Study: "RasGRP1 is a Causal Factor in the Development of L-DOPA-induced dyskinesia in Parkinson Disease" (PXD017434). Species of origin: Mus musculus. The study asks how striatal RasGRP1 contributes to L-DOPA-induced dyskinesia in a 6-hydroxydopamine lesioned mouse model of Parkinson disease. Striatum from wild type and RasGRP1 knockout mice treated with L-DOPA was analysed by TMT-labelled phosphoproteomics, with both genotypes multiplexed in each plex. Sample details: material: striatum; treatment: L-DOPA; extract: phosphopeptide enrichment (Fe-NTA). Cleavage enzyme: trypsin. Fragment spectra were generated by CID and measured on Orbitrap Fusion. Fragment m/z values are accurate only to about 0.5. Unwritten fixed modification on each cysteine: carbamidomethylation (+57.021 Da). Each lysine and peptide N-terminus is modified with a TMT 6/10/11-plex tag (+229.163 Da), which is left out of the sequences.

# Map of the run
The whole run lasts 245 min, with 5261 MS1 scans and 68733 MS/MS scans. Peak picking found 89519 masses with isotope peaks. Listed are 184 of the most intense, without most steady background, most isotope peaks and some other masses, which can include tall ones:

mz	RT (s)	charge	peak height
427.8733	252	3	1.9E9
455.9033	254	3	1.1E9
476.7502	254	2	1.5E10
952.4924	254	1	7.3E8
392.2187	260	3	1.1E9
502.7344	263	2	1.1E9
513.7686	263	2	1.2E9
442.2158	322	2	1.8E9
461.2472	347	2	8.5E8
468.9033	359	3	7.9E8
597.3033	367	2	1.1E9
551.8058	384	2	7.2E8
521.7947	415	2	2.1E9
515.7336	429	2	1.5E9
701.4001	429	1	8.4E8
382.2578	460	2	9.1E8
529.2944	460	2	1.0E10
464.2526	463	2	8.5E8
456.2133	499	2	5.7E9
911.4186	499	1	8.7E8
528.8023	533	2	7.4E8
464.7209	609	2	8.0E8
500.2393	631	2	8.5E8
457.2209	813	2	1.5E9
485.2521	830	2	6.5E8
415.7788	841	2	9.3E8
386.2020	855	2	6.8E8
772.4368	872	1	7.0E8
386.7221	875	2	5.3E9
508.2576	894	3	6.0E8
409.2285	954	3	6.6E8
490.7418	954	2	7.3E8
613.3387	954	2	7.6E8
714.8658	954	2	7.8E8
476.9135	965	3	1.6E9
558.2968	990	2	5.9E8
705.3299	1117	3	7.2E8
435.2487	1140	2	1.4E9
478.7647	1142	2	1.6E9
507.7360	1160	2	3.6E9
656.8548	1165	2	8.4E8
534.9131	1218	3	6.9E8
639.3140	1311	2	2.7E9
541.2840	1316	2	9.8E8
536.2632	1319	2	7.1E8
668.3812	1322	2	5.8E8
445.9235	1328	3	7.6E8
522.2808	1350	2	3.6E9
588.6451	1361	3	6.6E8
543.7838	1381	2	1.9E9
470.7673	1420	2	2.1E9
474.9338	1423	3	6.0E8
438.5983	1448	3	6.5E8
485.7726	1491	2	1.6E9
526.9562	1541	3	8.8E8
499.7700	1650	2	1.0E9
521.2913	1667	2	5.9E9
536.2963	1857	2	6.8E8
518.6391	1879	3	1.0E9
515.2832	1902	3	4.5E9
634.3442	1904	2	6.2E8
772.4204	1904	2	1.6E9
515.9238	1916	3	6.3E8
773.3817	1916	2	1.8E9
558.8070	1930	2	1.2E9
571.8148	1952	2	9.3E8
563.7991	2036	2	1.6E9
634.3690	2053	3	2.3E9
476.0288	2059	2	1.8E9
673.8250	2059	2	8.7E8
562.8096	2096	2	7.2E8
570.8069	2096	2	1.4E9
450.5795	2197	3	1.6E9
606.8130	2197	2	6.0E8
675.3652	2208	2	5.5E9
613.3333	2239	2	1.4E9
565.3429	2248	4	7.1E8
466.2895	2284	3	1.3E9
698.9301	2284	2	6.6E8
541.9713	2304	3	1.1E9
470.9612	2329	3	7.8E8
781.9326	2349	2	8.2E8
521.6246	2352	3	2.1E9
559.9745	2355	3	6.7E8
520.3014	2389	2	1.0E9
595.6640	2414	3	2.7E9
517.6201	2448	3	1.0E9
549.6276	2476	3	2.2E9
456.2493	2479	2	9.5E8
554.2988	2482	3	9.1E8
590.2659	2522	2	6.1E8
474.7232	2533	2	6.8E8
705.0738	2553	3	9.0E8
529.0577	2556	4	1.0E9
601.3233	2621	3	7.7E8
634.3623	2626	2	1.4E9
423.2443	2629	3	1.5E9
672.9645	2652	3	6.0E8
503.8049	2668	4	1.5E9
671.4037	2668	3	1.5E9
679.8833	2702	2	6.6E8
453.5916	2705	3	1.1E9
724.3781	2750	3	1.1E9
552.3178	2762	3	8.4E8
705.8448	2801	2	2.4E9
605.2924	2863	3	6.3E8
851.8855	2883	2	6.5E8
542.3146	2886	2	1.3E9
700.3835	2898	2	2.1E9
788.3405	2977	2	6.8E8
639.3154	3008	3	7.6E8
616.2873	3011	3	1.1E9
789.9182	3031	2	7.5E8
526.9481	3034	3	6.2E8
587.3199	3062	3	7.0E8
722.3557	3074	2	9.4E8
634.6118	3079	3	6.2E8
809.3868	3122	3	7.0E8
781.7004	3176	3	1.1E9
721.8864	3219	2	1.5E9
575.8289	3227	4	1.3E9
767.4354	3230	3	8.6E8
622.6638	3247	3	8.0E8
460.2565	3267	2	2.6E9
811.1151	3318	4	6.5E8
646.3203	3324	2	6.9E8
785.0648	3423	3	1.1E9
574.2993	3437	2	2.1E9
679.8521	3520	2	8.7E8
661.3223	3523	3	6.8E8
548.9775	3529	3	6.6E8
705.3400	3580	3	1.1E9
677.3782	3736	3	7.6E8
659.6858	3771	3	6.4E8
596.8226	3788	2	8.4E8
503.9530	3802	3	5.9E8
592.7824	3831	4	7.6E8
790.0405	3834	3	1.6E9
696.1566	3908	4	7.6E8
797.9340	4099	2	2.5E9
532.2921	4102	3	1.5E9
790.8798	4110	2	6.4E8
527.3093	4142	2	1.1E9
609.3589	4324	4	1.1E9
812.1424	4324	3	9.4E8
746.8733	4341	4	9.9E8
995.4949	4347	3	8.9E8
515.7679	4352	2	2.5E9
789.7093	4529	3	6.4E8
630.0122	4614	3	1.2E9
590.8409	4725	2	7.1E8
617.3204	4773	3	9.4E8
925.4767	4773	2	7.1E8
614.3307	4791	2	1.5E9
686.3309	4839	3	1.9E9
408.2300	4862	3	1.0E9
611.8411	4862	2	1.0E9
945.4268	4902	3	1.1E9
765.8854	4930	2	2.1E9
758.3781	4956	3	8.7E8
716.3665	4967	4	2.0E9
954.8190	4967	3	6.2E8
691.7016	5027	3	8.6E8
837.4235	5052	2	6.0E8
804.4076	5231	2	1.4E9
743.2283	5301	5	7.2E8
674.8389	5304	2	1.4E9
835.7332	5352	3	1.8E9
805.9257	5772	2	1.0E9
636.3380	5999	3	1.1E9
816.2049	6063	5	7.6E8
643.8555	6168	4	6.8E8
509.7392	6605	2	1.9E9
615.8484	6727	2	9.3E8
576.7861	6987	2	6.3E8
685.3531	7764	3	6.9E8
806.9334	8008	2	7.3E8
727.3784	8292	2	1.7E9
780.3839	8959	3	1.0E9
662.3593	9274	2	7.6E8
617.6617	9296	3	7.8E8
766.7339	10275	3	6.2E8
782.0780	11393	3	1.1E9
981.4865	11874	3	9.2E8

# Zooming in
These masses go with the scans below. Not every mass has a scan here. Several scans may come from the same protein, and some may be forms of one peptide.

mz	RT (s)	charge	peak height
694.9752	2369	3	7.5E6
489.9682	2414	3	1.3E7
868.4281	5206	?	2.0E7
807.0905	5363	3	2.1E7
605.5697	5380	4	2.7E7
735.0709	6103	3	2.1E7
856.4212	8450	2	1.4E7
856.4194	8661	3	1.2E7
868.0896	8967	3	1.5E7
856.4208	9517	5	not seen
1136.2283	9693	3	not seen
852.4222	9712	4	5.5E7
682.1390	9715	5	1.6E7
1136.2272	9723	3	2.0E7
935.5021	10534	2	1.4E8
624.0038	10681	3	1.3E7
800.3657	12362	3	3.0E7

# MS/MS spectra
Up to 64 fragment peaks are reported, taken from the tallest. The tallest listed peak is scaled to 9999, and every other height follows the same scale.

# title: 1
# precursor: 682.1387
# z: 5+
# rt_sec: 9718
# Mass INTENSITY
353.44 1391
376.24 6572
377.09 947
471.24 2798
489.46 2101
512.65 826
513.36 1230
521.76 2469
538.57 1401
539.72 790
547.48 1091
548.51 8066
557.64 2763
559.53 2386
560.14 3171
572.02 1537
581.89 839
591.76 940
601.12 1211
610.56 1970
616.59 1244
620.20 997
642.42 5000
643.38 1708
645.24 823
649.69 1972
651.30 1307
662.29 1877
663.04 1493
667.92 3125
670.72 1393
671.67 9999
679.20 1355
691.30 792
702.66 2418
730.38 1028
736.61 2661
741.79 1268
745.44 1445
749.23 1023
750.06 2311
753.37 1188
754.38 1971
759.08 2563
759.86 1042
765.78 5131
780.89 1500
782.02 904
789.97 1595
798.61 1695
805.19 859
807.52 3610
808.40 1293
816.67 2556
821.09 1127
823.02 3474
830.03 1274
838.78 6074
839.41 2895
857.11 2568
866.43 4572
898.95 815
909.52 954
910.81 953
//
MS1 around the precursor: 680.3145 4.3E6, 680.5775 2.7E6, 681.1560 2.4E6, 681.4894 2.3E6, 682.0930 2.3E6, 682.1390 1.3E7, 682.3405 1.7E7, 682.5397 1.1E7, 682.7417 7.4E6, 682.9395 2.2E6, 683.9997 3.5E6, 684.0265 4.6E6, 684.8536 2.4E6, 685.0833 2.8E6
Plausible peptides:
1. SPPVAMETASTGMAAVPDALDHSPSS[Phospho]TLK, probability 30%
2. SPPVAMETASTGMAAVPDALDHS[Phospho]PSSTLK, probability 25%
3. SPPVAMETASTGMAAVPDALDHSPS[Phospho]STLK, probability 20%
4. SPPVAMETASTGMAAVPDALDHSPSST[Phospho]LK, probability 20%
The peaks do not settle the modification site.
Source protein: Reticulon-1 (Rtn1, Q8K0T0)
Marked peaks, taking the likeliest candidate: {"y1": 376.24, "y1 13C": 377.09, "y2": 489.46, "y20^3": 765.78, "b14^2": 780.89, "b15-18^2": 807.52, "b15^2": 816.67, "y22^3": 823.02, "b16^2": 866.43}

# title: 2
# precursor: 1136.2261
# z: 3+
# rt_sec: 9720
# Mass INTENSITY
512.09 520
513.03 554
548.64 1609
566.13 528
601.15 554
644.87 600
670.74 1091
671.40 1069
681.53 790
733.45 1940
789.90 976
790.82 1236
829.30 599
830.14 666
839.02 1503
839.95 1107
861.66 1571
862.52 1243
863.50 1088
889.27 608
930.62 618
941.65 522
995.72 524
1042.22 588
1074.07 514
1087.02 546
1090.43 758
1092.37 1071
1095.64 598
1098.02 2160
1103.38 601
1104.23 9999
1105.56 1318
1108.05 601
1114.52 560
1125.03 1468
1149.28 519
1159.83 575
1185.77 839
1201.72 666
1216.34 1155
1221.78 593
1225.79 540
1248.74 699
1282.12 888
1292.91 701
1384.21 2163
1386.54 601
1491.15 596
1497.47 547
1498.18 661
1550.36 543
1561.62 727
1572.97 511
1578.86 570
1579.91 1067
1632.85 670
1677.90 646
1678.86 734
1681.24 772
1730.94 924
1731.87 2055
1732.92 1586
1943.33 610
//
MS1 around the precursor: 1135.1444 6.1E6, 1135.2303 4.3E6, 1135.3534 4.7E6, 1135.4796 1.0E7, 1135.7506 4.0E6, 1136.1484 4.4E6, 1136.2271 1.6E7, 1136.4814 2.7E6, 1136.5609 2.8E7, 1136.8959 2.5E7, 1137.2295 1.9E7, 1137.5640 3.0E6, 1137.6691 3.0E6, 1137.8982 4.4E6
Plausible peptides:
1. SPPVAMETASTGMAAVPDALDHS[Phospho]PSSTLK, probability 80%
Source protein: Reticulon-1 (Rtn1, Q8K0T0), if the peptide is right
Marked peaks: {"b5": 681.53, "y12^2": 790.82, "y13^2": 839.02, "y6": 861.66, "y7-98": 930.62, "b7": 941.65, "y13-98": 1578.86, "y12": 1579.91, "y14-98": 1677.90, "y14-98 13C": 1678.86, "b16": 1730.94}

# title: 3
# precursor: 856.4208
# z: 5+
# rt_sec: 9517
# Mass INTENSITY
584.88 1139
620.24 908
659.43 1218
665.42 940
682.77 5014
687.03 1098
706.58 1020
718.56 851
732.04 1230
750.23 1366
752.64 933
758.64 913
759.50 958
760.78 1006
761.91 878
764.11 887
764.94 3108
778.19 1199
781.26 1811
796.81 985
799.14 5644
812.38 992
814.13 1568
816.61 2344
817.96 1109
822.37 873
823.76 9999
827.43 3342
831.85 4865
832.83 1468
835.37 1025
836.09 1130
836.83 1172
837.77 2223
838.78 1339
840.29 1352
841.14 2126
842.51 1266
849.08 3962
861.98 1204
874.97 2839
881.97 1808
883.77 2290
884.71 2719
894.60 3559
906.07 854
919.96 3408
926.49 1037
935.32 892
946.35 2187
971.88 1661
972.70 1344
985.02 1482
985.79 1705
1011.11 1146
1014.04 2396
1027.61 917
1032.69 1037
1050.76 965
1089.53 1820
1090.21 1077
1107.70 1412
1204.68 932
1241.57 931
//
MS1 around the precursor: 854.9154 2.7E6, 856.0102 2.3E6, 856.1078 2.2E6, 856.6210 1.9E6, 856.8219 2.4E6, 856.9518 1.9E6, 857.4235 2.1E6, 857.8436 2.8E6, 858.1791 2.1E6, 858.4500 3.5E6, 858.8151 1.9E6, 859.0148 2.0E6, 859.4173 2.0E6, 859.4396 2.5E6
Plausible peptides:
1. ELCSGPARS[Phospho]PPVAMETASTGMAAVPDALDHSPSSTLK with an M+1 precursor, probability 75%
Source protein: Reticulon-1 (Rtn1, Q8K0T0), if the peptide is right
Marked peaks: {"b10^2 or b11-98^2": 682.77, "y13^2": 799.14, "b13^2": 816.61, "prec-98^5": 836.83, "b14^2": 881.97, "b7-18": 926.49, "b17^2": 1032.69, "y20^2": 1107.70}

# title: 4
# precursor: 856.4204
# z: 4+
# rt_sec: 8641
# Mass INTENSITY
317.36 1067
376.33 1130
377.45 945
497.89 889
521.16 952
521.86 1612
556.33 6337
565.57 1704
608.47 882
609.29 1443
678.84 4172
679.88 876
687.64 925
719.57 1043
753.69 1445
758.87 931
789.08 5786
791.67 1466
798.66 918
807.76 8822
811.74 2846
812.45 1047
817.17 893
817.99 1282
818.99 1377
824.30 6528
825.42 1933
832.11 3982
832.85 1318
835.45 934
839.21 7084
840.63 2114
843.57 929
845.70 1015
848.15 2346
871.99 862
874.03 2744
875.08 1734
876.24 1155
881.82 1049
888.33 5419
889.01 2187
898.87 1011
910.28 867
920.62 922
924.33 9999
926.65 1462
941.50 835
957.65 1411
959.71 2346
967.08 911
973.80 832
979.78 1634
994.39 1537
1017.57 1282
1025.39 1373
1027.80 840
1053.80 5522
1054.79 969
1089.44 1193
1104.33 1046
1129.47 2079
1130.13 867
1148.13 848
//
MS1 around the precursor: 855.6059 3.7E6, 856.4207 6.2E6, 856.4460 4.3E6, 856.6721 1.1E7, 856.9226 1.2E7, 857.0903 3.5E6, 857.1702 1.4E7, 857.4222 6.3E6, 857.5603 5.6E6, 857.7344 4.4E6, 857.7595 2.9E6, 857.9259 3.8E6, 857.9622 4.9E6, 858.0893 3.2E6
Plausible peptides:
1. SPPVAM[Oxidation]ETASTGMAAVPDALDHSPSS[Phospho]TLK, probability 25%
2. SPPVAM[Oxidation]ETASTGMAAVPDALDHSPSST[Phospho]LK, probability 20%
3. SPPVAMETASTGM[Oxidation]AAVPDALDHSPSST[Phospho]LK, probability 20%
4. SPPVAM[Oxidation]ETASTGMAAVPDALDHSPS[Phospho]STLK, probability 15%
The peaks do not settle the modification site.
Source protein: Reticulon-1 (Rtn1, Q8K0T0)
Marked peaks, taking the likeliest candidate: {"b1": 317.36, "y1": 376.33, "b14^2": 789.08, "b15^2": 824.30, "prec-98^4": 832.11, "y13^2 or y14-98^2": 839.21, "y6-98": 843.57, "b16^2": 874.03, "y14^2": 888.33, "y15^2": 924.33, "y6": 941.50, "b7": 957.65, "y16^2": 959.71, "y17^2": 1025.39, "y18^2": 1053.80, "y19^2": 1104.33, "b9 or b21^2": 1129.47}

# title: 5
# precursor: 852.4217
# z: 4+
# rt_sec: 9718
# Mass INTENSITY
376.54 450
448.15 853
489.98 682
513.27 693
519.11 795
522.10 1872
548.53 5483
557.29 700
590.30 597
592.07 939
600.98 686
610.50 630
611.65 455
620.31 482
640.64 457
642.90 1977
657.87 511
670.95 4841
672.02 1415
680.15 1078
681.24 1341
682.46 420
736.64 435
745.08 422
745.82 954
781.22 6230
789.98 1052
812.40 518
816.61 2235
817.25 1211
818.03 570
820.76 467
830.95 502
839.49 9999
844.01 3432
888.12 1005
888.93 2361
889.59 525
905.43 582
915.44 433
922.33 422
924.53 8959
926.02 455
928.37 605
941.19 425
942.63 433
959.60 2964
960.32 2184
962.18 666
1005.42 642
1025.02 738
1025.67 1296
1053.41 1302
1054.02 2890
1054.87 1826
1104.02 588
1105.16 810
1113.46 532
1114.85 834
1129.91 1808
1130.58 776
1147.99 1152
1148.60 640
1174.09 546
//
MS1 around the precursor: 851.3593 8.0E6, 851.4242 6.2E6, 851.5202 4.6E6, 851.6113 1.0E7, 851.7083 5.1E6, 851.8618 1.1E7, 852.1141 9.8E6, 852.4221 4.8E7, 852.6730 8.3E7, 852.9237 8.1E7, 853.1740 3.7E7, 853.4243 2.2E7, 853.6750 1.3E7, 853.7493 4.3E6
Plausible peptides:
1. SPPVAMETASTGMAAVPDALDHS[Phospho]PSSTLK, probability 35%
2. SPPVAMETASTGMAAVPDALDHSPSS[Phospho]TLK, probability 35%
3. SPPVAMETASTGMAAVPDALDHSPS[Phospho]STLK, probability 20%
4. SPPVAMETASTGMAAVPDALDHSPSST[Phospho]LK, probability 10%
The peaks do not settle the modification site.
Source protein: Reticulon-1 (Rtn1, Q8K0T0)
Marked peaks, taking the likeliest candidate: {"y3": 590.30, "b4": 610.50, "b5": 681.24, "b14^2": 781.22, "b6": 812.40, "b15^2": 816.61, "y14^2": 888.93, "y16^2": 959.60, "y18^2": 1053.41, "y19^2": 1104.02, "b9": 1113.46, "y20^2": 1147.99, "y8-17": 1148.60}

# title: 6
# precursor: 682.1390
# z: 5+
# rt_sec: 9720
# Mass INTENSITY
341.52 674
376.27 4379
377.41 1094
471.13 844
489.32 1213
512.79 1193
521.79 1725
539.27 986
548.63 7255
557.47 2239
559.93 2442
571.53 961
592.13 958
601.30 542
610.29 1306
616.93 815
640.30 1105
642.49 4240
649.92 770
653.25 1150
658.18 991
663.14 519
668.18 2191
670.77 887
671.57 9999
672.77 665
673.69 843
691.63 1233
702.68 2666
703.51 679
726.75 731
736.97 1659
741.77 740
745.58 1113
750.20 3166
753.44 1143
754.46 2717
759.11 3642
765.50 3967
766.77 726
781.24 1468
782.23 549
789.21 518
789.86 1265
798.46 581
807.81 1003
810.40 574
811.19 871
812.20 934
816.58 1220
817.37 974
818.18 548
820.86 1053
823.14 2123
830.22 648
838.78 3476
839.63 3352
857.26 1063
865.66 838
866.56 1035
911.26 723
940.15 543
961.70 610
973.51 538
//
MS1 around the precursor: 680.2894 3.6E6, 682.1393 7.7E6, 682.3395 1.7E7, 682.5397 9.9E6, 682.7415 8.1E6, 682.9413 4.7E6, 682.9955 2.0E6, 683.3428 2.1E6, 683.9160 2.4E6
Plausible peptides:
1. SPPVAMETASTGMAAVPDALDHS[Phospho]PSSTLK, probability 35%
2. SPPVAMETASTGMAAVPDALDHSPSS[Phospho]TLK, probability 25%
3. SPPVAMETASTGMAAVPDALDHSPS[Phospho]STLK, probability 15%
4. SPPVAMETASTGMAAVPDALDHSPSST[Phospho]LK, probability 15%
The peaks do not settle the modification site.
Source protein: Reticulon-1 (Rtn1, Q8K0T0)
Marked peaks, taking the likeliest candidate: {"y1": 376.27, "y1 13C": 377.41, "y2": 489.32, "b4": 610.29, "y20^3": 765.50, "y21^3": 789.21, "b15^2": 816.58}

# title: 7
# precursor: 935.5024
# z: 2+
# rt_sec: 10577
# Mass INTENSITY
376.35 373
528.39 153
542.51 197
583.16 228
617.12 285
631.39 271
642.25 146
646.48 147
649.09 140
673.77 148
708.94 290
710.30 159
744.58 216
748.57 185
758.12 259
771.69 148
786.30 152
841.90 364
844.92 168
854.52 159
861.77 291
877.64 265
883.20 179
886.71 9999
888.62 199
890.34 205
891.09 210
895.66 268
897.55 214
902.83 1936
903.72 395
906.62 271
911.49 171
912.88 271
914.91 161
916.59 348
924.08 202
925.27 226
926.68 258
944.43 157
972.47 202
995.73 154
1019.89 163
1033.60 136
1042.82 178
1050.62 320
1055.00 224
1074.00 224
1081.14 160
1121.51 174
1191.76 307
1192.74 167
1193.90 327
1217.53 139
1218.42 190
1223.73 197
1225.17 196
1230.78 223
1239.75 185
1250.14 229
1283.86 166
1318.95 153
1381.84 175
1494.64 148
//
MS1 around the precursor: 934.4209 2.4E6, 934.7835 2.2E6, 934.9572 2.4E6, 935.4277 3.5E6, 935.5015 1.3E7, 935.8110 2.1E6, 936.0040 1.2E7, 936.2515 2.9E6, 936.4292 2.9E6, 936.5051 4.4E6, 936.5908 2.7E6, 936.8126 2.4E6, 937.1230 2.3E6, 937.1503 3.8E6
Plausible peptides:
1. GSVS[Phospho]EDELIAAIK, probability 55%
2. GS[Phospho]VSEDELIAAIK, probability 45%
The peaks do not settle the modification site.
Source protein: Reticulon-1 (Rtn1, Q8K0T0)
Marked peaks, taking the likeliest candidate: {"y1": 376.35, "y4": 631.39, "y5": 744.58, "prec-98^2": 886.71, "prec-18^2": 926.68, "y9": 1230.78}

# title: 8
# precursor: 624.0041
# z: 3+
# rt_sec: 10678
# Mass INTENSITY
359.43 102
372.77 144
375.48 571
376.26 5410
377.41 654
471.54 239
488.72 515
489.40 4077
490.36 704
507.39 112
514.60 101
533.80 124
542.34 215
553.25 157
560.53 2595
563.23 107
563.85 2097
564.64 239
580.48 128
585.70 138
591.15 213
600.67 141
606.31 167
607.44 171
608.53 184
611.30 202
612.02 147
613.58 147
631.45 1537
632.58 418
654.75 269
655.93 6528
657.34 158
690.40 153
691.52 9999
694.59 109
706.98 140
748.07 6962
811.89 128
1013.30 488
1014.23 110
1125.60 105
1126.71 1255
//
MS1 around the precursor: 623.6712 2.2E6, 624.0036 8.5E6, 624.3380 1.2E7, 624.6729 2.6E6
Plausible peptides:
1. GS[Phospho]VSEDELIAAIK, probability 70%
2. GSVS[Phospho]EDELIAAIK, probability 25%
The peaks do not settle the modification site.
Source protein: Reticulon-1 (Rtn1, Q8K0T0)
Marked peaks, taking the likeliest candidate: {"y1": 376.26, "y1 13C": 377.41, "y2": 489.40, "y2 13C": 490.36, "y3": 560.53, "b8^2": 563.85, "b9-18^2": 611.30, "y4": 631.45, "y4 13C": 632.58, "b10^2": 655.93, "b11^2": 691.52, "b12^2": 748.07, "b7": 1013.30, "b7 13C": 1014.23, "b8": 1126.71}

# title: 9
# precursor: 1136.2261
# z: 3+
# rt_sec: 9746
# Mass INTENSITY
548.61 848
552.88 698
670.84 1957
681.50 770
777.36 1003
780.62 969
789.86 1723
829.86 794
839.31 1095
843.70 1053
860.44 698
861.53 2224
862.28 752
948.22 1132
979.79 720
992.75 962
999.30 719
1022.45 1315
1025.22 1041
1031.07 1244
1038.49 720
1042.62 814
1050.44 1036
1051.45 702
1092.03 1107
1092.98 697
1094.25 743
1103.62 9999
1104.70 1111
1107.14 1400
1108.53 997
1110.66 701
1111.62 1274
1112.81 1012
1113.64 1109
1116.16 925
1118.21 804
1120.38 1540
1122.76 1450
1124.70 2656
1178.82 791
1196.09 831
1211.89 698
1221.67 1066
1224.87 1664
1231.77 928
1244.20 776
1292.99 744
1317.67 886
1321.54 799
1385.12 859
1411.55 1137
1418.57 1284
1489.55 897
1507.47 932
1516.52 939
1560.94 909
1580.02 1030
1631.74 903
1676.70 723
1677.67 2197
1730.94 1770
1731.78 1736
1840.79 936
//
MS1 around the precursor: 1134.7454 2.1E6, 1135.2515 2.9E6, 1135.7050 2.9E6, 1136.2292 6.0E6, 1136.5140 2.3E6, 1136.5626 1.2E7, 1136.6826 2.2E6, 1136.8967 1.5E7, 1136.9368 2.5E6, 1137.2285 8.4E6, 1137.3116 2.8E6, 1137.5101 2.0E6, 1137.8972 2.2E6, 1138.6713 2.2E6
Plausible peptides:
1. SPPVAMETASTGMAAVPDALDHS[Phospho]PSSTLK, probability 85%
Source protein: Reticulon-1 (Rtn1, Q8K0T0)
Marked peaks: {"b5": 681.50, "y6": 861.53, "y17^2": 1025.22, "y28^3": 1031.07, "b8": 1042.62, "prec-98^3": 1103.62, "b9": 1113.64, "b23-98^2 or y22-18^2": 1224.87, "b28-18^2": 1507.47, "b28^2": 1516.52, "b14": 1560.94, "y12": 1580.02, "b15": 1631.74, "y13": 1676.70, "b16": 1730.94, "b16 13C": 1731.78}

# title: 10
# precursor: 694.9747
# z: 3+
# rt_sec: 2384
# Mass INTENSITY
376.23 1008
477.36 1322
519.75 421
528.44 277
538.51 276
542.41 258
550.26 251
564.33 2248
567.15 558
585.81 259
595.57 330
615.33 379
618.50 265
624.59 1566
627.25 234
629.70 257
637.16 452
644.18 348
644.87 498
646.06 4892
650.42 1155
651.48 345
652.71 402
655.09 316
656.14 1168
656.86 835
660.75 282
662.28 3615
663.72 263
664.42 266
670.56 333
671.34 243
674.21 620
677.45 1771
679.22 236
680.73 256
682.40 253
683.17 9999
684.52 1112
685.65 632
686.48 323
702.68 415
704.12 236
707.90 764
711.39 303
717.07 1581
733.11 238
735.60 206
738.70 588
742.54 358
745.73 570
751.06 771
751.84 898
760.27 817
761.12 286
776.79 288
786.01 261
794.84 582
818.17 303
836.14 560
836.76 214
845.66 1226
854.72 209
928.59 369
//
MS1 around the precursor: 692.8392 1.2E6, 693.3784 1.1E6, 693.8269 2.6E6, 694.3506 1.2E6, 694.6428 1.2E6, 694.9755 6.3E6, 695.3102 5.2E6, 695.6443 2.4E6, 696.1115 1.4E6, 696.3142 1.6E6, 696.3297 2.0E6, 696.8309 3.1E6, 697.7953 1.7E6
Plausible peptides:
1. ETTGS[Phospho]ESDGGDSSSTK, probability 40%
2. ETTGSES[Phospho]DGGDSSSTK, probability 35%
3. ET[Phospho]TGSESDGGDSSSTK, probability 5%
The peaks do not settle the modification site.
Source protein: SH3 domain-containing kinase-binding protein 1 (Sh3kbp1, Q8R550), if the peptide is right
Marked peaks, taking the likeliest candidate: {"y1": 376.23, "y2": 477.36, "y3": 564.33, "b11-98^2": 624.59, "prec-98^3": 662.28, "y12-98^2": 684.52, "b12^2": 717.07, "b13^2": 760.27, "b15-18^2": 845.66}

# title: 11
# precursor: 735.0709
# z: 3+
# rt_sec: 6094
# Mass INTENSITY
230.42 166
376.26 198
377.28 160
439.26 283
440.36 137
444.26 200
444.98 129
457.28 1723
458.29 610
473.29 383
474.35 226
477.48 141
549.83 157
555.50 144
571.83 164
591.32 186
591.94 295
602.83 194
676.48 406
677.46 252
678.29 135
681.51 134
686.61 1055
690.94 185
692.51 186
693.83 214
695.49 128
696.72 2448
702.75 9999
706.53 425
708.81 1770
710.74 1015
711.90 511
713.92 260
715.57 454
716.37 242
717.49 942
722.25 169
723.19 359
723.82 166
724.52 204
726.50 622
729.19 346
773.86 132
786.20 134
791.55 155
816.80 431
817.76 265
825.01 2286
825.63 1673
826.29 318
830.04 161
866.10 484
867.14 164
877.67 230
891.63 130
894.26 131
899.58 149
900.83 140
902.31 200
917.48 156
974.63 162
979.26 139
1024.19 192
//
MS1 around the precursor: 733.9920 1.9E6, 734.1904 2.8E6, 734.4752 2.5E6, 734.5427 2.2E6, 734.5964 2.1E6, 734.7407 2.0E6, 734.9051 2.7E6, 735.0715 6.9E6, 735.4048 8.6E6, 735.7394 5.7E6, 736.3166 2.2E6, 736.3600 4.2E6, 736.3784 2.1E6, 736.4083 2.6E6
Plausible peptides:
1. ASS[Phospho]PSLFSTEGKPK, probability 75%
2. AS[Phospho]SPSLFSTEGKPK, probability 10%
The peaks do not settle the modification site.
Source protein: SH3 domain-containing kinase-binding protein 1 (Sh3kbp1, Q8R550)
Marked peaks, taking the likeliest candidate: {"y4^2": 444.26, "b3-98": 457.28, "b3-98 13C": 458.29, "y2": 473.29, "y8^2": 676.48, "prec-98^3": 702.75, "prec-18^3": 729.19, "y11^2": 825.01}

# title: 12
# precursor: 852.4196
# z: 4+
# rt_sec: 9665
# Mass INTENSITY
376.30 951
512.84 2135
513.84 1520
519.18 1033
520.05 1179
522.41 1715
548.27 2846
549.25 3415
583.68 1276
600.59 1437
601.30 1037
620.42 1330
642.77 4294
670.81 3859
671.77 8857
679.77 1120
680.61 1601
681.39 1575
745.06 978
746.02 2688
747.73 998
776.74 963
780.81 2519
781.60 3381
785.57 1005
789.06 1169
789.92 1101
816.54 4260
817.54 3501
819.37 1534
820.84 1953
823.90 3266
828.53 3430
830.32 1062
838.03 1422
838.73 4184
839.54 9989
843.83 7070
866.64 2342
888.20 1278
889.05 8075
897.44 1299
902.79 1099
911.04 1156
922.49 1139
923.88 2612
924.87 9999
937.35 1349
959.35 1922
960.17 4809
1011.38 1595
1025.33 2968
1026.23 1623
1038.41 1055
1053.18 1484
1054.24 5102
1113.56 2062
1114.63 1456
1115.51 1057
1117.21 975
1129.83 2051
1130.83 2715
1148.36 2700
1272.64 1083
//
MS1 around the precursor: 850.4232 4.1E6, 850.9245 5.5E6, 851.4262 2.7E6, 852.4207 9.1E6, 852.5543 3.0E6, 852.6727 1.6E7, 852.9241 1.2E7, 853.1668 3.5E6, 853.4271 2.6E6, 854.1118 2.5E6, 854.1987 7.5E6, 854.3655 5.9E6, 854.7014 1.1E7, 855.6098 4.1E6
Plausible peptides:
1. SPPVAMETASTGMAAVPDALDHSPSST[Phospho]LK, probability 35%
2. SPPVAMETASTGMAAVPDALDHSPSS[Phospho]TLK, probability 35%
3. SPPVAMETASTGMAAVPDALDHSPS[Phospho]STLK, probability 25%
4. SPPVAMETASTGMAAVPDALDHS[Phospho]PSSTLK, probability 5%
The peaks do not settle the modification site.
Source protein: Reticulon-1 (Rtn1, Q8K0T0)
Marked peaks, taking the likeliest candidate: {"y1": 376.30, "b14^2": 780.81, "b15^2": 816.54, "y15^2": 923.88, "y16^2": 959.35, "b9": 1113.56, "b9 13C": 1114.63}

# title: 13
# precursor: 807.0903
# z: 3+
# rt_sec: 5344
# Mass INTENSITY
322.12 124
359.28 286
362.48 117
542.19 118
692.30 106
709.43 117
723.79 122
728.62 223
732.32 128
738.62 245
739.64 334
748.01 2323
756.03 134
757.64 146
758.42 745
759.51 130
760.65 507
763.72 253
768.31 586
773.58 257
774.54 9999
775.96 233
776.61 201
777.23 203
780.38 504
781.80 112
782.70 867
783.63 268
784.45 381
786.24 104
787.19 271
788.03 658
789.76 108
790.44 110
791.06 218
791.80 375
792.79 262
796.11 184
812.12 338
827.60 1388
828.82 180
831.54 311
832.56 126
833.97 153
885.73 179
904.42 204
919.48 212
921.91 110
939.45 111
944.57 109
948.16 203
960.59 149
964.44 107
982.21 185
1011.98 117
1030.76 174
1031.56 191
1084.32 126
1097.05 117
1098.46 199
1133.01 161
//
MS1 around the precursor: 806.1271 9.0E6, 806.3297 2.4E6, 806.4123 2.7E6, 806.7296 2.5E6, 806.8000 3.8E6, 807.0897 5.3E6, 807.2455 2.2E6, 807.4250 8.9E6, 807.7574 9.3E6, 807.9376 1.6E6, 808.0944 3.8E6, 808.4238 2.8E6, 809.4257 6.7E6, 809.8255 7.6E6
Plausible peptides:
1. REQDS[Phospho]PPMKPGALDAIR, probability 90%
Source protein: Reticulon-1 (Rtn1, Q8K0T0)
Marked peaks: {"y3": 359.28, "y12^2": 748.01, "b4": 758.42, "b4 13C": 759.51, "prec-98^3": 774.54, "y13-98^2": 782.70, "b5-98": 827.60, "y13^2": 831.54}

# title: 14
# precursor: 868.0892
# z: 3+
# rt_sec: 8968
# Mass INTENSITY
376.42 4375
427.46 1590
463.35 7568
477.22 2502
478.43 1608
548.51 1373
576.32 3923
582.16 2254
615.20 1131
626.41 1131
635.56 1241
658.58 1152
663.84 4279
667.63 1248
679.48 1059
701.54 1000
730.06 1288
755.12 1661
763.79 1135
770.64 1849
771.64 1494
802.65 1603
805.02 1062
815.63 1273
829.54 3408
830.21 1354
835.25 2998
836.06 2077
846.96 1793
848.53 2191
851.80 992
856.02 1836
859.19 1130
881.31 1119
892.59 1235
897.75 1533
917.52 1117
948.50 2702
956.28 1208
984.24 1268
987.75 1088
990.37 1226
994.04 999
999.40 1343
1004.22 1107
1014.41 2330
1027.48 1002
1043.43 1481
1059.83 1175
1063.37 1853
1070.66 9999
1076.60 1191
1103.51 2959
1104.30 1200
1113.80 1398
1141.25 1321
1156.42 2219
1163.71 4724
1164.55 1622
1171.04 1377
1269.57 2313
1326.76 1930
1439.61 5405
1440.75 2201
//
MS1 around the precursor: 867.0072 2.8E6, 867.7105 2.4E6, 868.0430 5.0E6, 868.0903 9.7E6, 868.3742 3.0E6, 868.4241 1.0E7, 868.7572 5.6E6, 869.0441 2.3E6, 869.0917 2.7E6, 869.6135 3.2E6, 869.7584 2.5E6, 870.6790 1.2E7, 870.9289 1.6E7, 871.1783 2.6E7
Plausible peptides:
1. ELS[Phospho]GESDELGISQDEQLSK, probability 55%
2. ELSGES[Phospho]DELGISQDEQLSK, probability 40%
The peaks do not settle the modification site.
Source protein: SH3 domain-containing kinase-binding protein 1 (Sh3kbp1, Q8R550)
Marked peaks, taking the likeliest candidate: {"y1": 376.42, "y2": 463.35, "y3": 576.32, "b9-18^2": 626.41, "b9^2": 635.56, "b10^2": 663.84, "y10^2": 667.63, "b12^2": 763.79, "y6": 948.50, "b7": 1027.48, "b17^2": 1070.66, "y7": 1076.60, "b8": 1156.42, "y8": 1163.71, "y8 13C": 1164.55, "b9": 1269.57, "b10": 1326.76, "b11": 1439.61, "b11 13C": 1440.75}

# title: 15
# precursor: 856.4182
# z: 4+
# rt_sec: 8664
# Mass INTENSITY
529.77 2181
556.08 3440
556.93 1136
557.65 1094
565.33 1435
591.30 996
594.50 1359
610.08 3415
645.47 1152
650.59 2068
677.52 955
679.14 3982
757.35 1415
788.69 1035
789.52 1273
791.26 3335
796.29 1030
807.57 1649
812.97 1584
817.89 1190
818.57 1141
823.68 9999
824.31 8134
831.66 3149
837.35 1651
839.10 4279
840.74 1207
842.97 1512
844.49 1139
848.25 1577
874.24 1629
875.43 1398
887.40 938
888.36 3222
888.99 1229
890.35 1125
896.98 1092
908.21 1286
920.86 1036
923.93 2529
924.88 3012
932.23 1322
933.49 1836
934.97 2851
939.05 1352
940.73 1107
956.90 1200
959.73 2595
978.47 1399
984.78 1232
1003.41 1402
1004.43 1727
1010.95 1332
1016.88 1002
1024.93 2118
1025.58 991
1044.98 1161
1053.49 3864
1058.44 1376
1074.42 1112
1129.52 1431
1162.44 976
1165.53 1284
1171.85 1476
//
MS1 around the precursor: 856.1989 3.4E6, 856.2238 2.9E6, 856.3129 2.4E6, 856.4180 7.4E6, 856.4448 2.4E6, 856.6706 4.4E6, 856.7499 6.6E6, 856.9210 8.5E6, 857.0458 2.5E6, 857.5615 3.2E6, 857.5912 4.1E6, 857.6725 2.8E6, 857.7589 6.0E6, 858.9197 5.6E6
Plausible peptides:
1. SPPVAM[Oxidation]ETASTGMAAVPDALDHS[Phospho]PSSTLK, probability 40%
2. SPPVAM[Oxidation]ETASTGMAAVPDALDHSPS[Phospho]STLK, probability 20%
3. SPPVAM[Oxidation]ETASTGMAAVPDALDHSPSST[Phospho]LK, probability 15%
4. SPPVAM[Oxidation]ETASTGMAAVPDALDHSPSS[Phospho]TLK, probability 10%
The peaks do not settle the modification site.
Source protein: Reticulon-1 (Rtn1, Q8K0T0)
Marked peaks, taking the likeliest candidate: {"y4": 677.52, "b15^2": 824.31, "prec-98^4": 831.66, "y13^2": 839.10, "y14^2": 888.36, "y15^2": 923.93, "y16^2": 959.73, "y17^2": 1024.93, "y18^2": 1053.49, "b8": 1058.44, "b9 or b21^2": 1129.52, "y8": 1165.53}

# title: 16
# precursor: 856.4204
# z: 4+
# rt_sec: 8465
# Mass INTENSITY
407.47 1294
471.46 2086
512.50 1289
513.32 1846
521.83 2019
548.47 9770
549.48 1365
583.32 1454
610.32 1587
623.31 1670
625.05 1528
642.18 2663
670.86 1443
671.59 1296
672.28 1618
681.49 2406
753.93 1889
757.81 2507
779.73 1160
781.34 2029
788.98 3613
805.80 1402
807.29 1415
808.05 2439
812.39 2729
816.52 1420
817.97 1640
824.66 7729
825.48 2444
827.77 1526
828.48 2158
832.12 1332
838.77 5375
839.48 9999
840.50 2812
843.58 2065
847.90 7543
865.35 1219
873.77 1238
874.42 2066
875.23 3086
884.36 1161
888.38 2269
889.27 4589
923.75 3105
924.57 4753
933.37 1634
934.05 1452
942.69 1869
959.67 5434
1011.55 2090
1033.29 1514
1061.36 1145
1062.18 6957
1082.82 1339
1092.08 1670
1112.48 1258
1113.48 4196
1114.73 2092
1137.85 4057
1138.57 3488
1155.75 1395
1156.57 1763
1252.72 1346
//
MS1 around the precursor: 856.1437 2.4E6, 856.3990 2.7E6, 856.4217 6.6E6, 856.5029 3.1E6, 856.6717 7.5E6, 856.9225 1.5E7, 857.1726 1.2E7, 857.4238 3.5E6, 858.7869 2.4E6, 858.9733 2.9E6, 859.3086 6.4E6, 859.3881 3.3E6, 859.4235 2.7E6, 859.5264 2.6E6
Plausible peptides:
1. SPPVAMETASTGM[Oxidation]AAVPDALDHSPSST[Phospho]LK, probability 45%
2. SPPVAMETASTGM[Oxidation]AAVPDALDHSPSS[Phospho]TLK, probability 30%
3. SPPVAMETASTGM[Oxidation]AAVPDALDHSPS[Phospho]STLK, probability 15%
The peaks do not settle the modification site.
Source protein: Reticulon-1 (Rtn1, Q8K0T0)
Marked peaks, taking the likeliest candidate: {"b4": 610.32, "b5": 681.49, "b14^2": 788.98, "b6": 812.39, "b15^2": 824.66, "prec-98^4": 832.12, "y6-98": 843.58, "y15-98^2": 875.23, "y14^2": 888.38, "y15^2": 923.75, "y16^2": 959.67, "y7-17": 1011.55, "y17^2": 1033.29, "y19^2": 1112.48, "b9": 1113.48, "y20^2": 1155.75}

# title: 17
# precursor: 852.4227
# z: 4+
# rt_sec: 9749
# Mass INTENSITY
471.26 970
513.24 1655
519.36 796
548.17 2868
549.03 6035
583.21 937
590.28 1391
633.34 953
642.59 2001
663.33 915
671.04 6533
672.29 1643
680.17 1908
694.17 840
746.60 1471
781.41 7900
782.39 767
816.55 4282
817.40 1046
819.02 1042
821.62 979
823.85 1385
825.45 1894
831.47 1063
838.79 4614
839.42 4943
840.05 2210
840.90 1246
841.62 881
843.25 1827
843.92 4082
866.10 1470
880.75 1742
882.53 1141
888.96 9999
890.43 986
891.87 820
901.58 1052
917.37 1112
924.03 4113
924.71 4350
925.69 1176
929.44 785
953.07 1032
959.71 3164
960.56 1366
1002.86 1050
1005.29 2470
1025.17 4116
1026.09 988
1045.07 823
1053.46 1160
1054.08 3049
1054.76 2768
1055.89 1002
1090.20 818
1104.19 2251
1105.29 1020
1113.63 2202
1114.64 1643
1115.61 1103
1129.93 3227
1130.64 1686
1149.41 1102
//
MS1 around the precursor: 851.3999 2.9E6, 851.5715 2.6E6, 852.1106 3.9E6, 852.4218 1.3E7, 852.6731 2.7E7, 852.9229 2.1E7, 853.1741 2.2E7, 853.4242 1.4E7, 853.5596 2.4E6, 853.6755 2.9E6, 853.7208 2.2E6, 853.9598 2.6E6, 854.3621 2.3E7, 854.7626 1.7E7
Plausible peptides:
1. SPPVAMETASTGMAAVPDALDHSPSS[Phospho]TLK, probability 40%
2. SPPVAMETASTGMAAVPDALDHSPS[Phospho]STLK, probability 25%
3. SPPVAMETASTGMAAVPDALDHS[Phospho]PSSTLK, probability 15%
4. SPPVAMETASTGMAAVPDALDHSPSST[Phospho]LK, probability 10%
The peaks do not settle the modification site.
Source protein: Reticulon-1 (Rtn1, Q8K0T0)
Marked peaks, taking the likeliest candidate: {"y3": 590.28, "b5-18": 663.33, "y5-98": 746.60, "b15^2": 816.55, "b16^2 or y23^3": 866.10, "y15^2": 924.03, "y16^2": 959.71, "y17^2": 1025.17, "y18^2": 1053.46, "y19^2": 1104.19, "b9": 1113.63, "b9 13C": 1114.64}

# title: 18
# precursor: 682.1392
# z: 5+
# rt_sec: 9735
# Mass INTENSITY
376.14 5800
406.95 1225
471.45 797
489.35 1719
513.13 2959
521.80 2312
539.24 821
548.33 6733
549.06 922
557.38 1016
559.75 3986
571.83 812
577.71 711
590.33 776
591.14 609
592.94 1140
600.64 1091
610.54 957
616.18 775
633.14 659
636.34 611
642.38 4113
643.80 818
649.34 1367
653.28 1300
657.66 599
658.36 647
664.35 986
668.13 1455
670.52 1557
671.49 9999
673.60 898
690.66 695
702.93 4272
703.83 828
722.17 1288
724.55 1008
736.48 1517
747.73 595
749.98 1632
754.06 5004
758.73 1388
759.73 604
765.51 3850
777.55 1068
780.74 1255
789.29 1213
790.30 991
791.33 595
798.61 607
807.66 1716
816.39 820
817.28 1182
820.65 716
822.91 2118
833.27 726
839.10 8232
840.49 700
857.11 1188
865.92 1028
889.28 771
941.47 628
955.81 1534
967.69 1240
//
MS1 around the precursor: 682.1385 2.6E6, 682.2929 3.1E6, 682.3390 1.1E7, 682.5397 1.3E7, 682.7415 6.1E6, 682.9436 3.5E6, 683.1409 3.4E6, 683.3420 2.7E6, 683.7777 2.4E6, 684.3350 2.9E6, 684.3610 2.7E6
Plausible peptides:
1. SPPVAMETASTGMAAVPDALDHS[Phospho]PSSTLK, probability 45%
2. SPPVAMETASTGMAAVPDALDHSPSS[Phospho]TLK, probability 20%
3. SPPVAMETASTGMAAVPDALDHSPS[Phospho]STLK, probability 15%
4. SPPVAMETASTGMAAVPDALDHSPSST[Phospho]LK, probability 10%
The peaks do not settle the modification site.
Source protein: Reticulon-1 (Rtn1, Q8K0T0)
Marked peaks, taking the likeliest candidate: {"y1": 376.14, "y2": 489.35, "y3": 590.33, "y18^3": 702.93, "y20^3": 765.51, "b15^2": 816.39, "y13^2": 839.10, "b16-18^2": 857.11, "b16^2 or y23^3": 865.92, "b7": 941.47}

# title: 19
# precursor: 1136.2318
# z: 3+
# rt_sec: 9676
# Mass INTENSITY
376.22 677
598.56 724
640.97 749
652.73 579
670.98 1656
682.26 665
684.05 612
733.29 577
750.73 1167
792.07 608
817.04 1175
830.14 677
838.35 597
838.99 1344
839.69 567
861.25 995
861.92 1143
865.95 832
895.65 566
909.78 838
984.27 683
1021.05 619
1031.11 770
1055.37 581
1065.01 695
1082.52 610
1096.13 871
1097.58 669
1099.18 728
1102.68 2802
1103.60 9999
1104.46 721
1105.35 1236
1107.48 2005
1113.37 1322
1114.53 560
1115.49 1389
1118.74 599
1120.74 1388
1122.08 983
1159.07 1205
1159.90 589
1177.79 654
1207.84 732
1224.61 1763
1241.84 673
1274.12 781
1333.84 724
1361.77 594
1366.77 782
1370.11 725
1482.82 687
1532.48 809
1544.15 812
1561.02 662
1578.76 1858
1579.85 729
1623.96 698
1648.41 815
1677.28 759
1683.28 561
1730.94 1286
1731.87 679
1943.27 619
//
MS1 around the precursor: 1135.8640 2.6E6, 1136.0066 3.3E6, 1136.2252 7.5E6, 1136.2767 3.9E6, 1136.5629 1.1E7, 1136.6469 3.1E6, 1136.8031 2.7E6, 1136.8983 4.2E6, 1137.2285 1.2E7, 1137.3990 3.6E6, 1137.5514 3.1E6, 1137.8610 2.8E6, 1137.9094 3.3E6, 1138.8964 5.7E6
Same precursor as scan 9. Shared peaks include scan 9's b9, b16 and y6.
Plausible peptides:
1. SPPVAMETASTGMAAVPDALDHS[Phospho]PSSTLK, probability 85%
Source protein: Reticulon-1 (Rtn1, Q8K0T0)
Marked peaks: {"y1": 376.22, "y9^2": 640.97, "y13^2": 838.99, "y14-98^2": 839.69, "y6": 861.25, "b16^2 or y23^3": 865.95, "y24^3": 909.78, "prec-98^3": 1103.60, "b9": 1113.37, "b9 13C": 1114.53, "b23-98^2 or y22-18^2": 1224.61, "y11-98": 1366.77, "y13-98": 1578.76, "b16": 1730.94, "b16 13C": 1731.87}

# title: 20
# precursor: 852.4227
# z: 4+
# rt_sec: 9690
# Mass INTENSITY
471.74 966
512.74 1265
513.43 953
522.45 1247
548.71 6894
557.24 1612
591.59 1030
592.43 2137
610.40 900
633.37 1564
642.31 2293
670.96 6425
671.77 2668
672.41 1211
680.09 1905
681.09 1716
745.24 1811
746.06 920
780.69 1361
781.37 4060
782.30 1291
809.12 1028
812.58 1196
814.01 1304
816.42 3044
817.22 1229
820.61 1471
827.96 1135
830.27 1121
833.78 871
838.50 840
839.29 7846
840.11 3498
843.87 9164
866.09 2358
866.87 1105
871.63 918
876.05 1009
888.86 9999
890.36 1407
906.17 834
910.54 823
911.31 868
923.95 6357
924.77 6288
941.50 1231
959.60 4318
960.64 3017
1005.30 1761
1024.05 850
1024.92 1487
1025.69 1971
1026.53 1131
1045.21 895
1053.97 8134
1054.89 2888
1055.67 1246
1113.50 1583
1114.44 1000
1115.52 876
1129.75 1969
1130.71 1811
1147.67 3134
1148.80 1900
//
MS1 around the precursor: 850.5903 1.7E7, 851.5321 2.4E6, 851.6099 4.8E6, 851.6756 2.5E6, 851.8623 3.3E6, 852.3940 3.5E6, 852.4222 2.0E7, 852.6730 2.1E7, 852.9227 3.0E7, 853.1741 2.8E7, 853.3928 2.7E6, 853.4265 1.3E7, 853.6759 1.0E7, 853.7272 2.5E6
Plausible peptides:
1. SPPVAMETASTGMAAVPDALDHSPSST[Phospho]LK, probability 35%
2. SPPVAMETASTGMAAVPDALDHSPSS[Phospho]TLK, probability 30%
3. SPPVAMETASTGMAAVPDALDHSPS[Phospho]STLK, probability 20%
4. SPPVAMETASTGMAAVPDALDHS[Phospho]PSSTLK, probability 10%
The peaks do not settle the modification site.
Source protein: Reticulon-1 (Rtn1, Q8K0T0)
Marked peaks, taking the likeliest candidate: {"b4": 610.40, "b14^2": 781.37, "b6": 812.58, "b15^2": 816.42, "prec-98^4": 827.96, "b16^2 or y23^3": 866.09, "y14^2": 888.86, "y15^2": 923.95, "y6 or b7": 941.50, "y16^2": 959.60, "y18^2": 1053.97, "b9": 1113.50, "b9 13C": 1114.44, "y20^2": 1147.67}

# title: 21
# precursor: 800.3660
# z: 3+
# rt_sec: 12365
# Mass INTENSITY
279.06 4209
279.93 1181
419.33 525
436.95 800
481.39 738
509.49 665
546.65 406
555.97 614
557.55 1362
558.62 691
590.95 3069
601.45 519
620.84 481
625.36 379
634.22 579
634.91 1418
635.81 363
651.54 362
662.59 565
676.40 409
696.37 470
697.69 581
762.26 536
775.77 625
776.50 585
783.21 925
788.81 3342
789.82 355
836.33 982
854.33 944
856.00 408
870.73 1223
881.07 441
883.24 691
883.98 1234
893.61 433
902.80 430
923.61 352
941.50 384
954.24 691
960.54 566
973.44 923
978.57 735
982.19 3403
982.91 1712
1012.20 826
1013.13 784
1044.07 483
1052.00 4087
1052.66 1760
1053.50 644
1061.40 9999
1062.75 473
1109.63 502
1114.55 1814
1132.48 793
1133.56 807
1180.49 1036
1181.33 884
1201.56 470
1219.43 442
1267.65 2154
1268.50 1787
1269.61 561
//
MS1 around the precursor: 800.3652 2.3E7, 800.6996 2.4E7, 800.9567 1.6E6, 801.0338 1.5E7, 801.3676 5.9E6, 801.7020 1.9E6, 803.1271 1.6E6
Plausible peptides:
1. LADFGSASMASPANS[Phospho]FVGTPY, probability 80%
2. LADFGSASMASPANSFVGT[Phospho]PY, probability 5%
The peaks do not settle the modification site.
Source protein: Serine/threonine-protein kinase TAO1 (Taok1, Q5F2E8) (or a close relative)
Marked peaks, taking the likeliest candidate: {"y2": 279.06, "y4": 436.95, "b10^2": 590.95, "b11^2": 634.22, "b4": 676.40, "b8": 978.57, "b17^2": 982.19, "b19-98^2": 1012.20, "b19-18^2": 1052.00, "b19^2": 1061.40, "y10": 1132.48, "b10": 1180.49, "b10 13C": 1181.33, "y11": 1219.43, "b11": 1267.65, "b11 13C": 1268.50}

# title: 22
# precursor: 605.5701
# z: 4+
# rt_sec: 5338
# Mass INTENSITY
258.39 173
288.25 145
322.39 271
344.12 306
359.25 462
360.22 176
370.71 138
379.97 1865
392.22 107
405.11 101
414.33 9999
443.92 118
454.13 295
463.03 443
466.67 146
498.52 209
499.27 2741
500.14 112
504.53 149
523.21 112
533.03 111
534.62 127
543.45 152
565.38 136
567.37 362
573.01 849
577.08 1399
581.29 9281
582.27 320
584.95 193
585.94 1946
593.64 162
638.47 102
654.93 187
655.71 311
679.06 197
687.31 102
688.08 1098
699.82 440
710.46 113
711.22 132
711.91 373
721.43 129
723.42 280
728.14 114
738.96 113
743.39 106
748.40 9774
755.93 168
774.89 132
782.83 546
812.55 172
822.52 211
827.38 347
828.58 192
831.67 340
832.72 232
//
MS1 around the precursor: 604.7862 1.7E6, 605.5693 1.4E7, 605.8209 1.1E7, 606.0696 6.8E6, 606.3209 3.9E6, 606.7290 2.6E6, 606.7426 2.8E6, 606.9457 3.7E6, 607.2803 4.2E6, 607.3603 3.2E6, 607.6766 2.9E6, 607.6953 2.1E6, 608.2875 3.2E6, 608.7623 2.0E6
The same neutral mass as scan 13, at another charge and at about the same time. Recurring here: that scan's y3, y12^2 and y13^2.
Plausible peptides:
1. REQDS[Phospho]PPMKPGALDAIR, probability 99%
Source protein: Reticulon-1 (Rtn1, Q8K0T0)
Marked peaks: {"b3^2": 322.39, "y3": 359.25, "b4^2": 379.97, "b5-98^2": 414.33, "y12^3": 499.27, "b8-98^2 or y9-17^2": 577.08, "prec-98^4": 581.29, "b14^3": 688.08, "y12^2": 748.40, "y13-18^2": 822.52, "b5-98": 827.38, "y13^2": 831.67}

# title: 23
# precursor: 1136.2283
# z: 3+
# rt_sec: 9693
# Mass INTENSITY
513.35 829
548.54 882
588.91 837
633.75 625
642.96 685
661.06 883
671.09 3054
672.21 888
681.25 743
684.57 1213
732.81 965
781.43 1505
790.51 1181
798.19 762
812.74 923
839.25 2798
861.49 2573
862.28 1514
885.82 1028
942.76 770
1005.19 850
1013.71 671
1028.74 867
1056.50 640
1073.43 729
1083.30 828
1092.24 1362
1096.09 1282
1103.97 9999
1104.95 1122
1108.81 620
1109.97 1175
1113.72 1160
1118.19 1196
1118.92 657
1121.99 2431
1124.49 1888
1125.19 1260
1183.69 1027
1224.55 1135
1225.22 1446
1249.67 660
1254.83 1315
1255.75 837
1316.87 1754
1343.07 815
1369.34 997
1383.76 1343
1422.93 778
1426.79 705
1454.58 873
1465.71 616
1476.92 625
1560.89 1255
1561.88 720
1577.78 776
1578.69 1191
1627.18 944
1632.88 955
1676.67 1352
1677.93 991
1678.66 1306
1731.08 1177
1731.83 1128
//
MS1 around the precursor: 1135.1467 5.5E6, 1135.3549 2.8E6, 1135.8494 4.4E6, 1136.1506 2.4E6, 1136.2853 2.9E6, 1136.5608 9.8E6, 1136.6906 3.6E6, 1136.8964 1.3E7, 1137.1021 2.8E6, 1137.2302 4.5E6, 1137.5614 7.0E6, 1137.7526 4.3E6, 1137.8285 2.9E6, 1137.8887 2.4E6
Same precursor as scan 9. Recurring here: that scan's b9, b14, b16 and y6.
Plausible peptides:
1. SPPVAMETASTGMAAVPDALDHS[Phospho]PSSTLK, probability 90%
Source protein: Reticulon-1 (Rtn1, Q8K0T0)
Marked peaks: {"b12-18^2": 671.09, "b6": 812.74, "y13^2": 839.25, "y6": 861.49, "y7": 1028.74, "prec-98^3": 1103.97, "b9": 1113.72, "b21^2": 1121.99, "b25-98^2": 1316.87, "b14": 1560.89, "y14-98": 1677.93, "b16": 1731.08}

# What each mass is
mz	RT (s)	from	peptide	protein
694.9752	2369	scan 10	ETTGS[Phospho]ESDGGDSSSTK (only a guess)	Sh3kbp1, if the peptide is right
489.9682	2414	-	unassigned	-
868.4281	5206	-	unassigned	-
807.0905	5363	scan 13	REQDS[Phospho]PPMKPGALDAIR	Rtn1
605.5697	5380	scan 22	REQDS[Phospho]PPMKPGALDAIR	Rtn1
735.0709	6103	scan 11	ASS[Phospho]PSLFSTEGKPK (site uncertain)	Sh3kbp1
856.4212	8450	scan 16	SPPVAMETASTGM[Oxidation]AAVPDALDHSPSST[Phospho]LK (site uncertain)	Rtn1
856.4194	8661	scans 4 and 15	SPPVAM[Oxidation]ETASTGMAAVPDALDHS[Phospho]PSSTLK (site uncertain)	Rtn1
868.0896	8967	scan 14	ELS[Phospho]GESDELGISQDEQLSK (site uncertain)	Sh3kbp1
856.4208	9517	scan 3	ELCSGPARS[Phospho]PPVAMETASTGMAAVPDALDHSPSSTLK with an M+1 precursor (uncertain)	Rtn1, if the peptide is right
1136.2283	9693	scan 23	SPPVAMETASTGMAAVPDALDHS[Phospho]PSSTLK	Rtn1
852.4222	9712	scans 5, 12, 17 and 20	SPPVAMETASTGMAAVPDALDHSPSS[Phospho]TLK (site uncertain)	Rtn1
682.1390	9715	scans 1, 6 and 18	SPPVAMETASTGMAAVPDALDHS[Phospho]PSSTLK (site uncertain)	Rtn1
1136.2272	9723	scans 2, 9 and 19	SPPVAMETASTGMAAVPDALDHS[Phospho]PSSTLK	Rtn1
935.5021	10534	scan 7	GSVS[Phospho]EDELIAAIK (site uncertain)	Rtn1
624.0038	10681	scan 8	GS[Phospho]VSEDELIAAIK (site uncertain)	Rtn1
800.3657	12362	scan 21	LADFGSASMASPANS[Phospho]FVGTPY (site uncertain)	Taok1 (or a close relative)

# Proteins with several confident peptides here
- Scans 1, 4, 5, 6, 7, 8, 9, 12, 13, 15, 16, 17, 18, 19, 20, 22 and 23: 3 peptides of Reticulon-1 (Rtn1, Q8K0T0). These scans cover residues 70-98, 349-361 and 483-499 of its 780 residues. Scans 2 and 3 may belong here too.
- Scans 11 and 14: 2 peptides of SH3 domain-containing kinase-binding protein 1 (Sh3kbp1, Q8R550). These scans cover residues 154-172 and 629-642 of its 709 residues. Scan 10 may belong here too.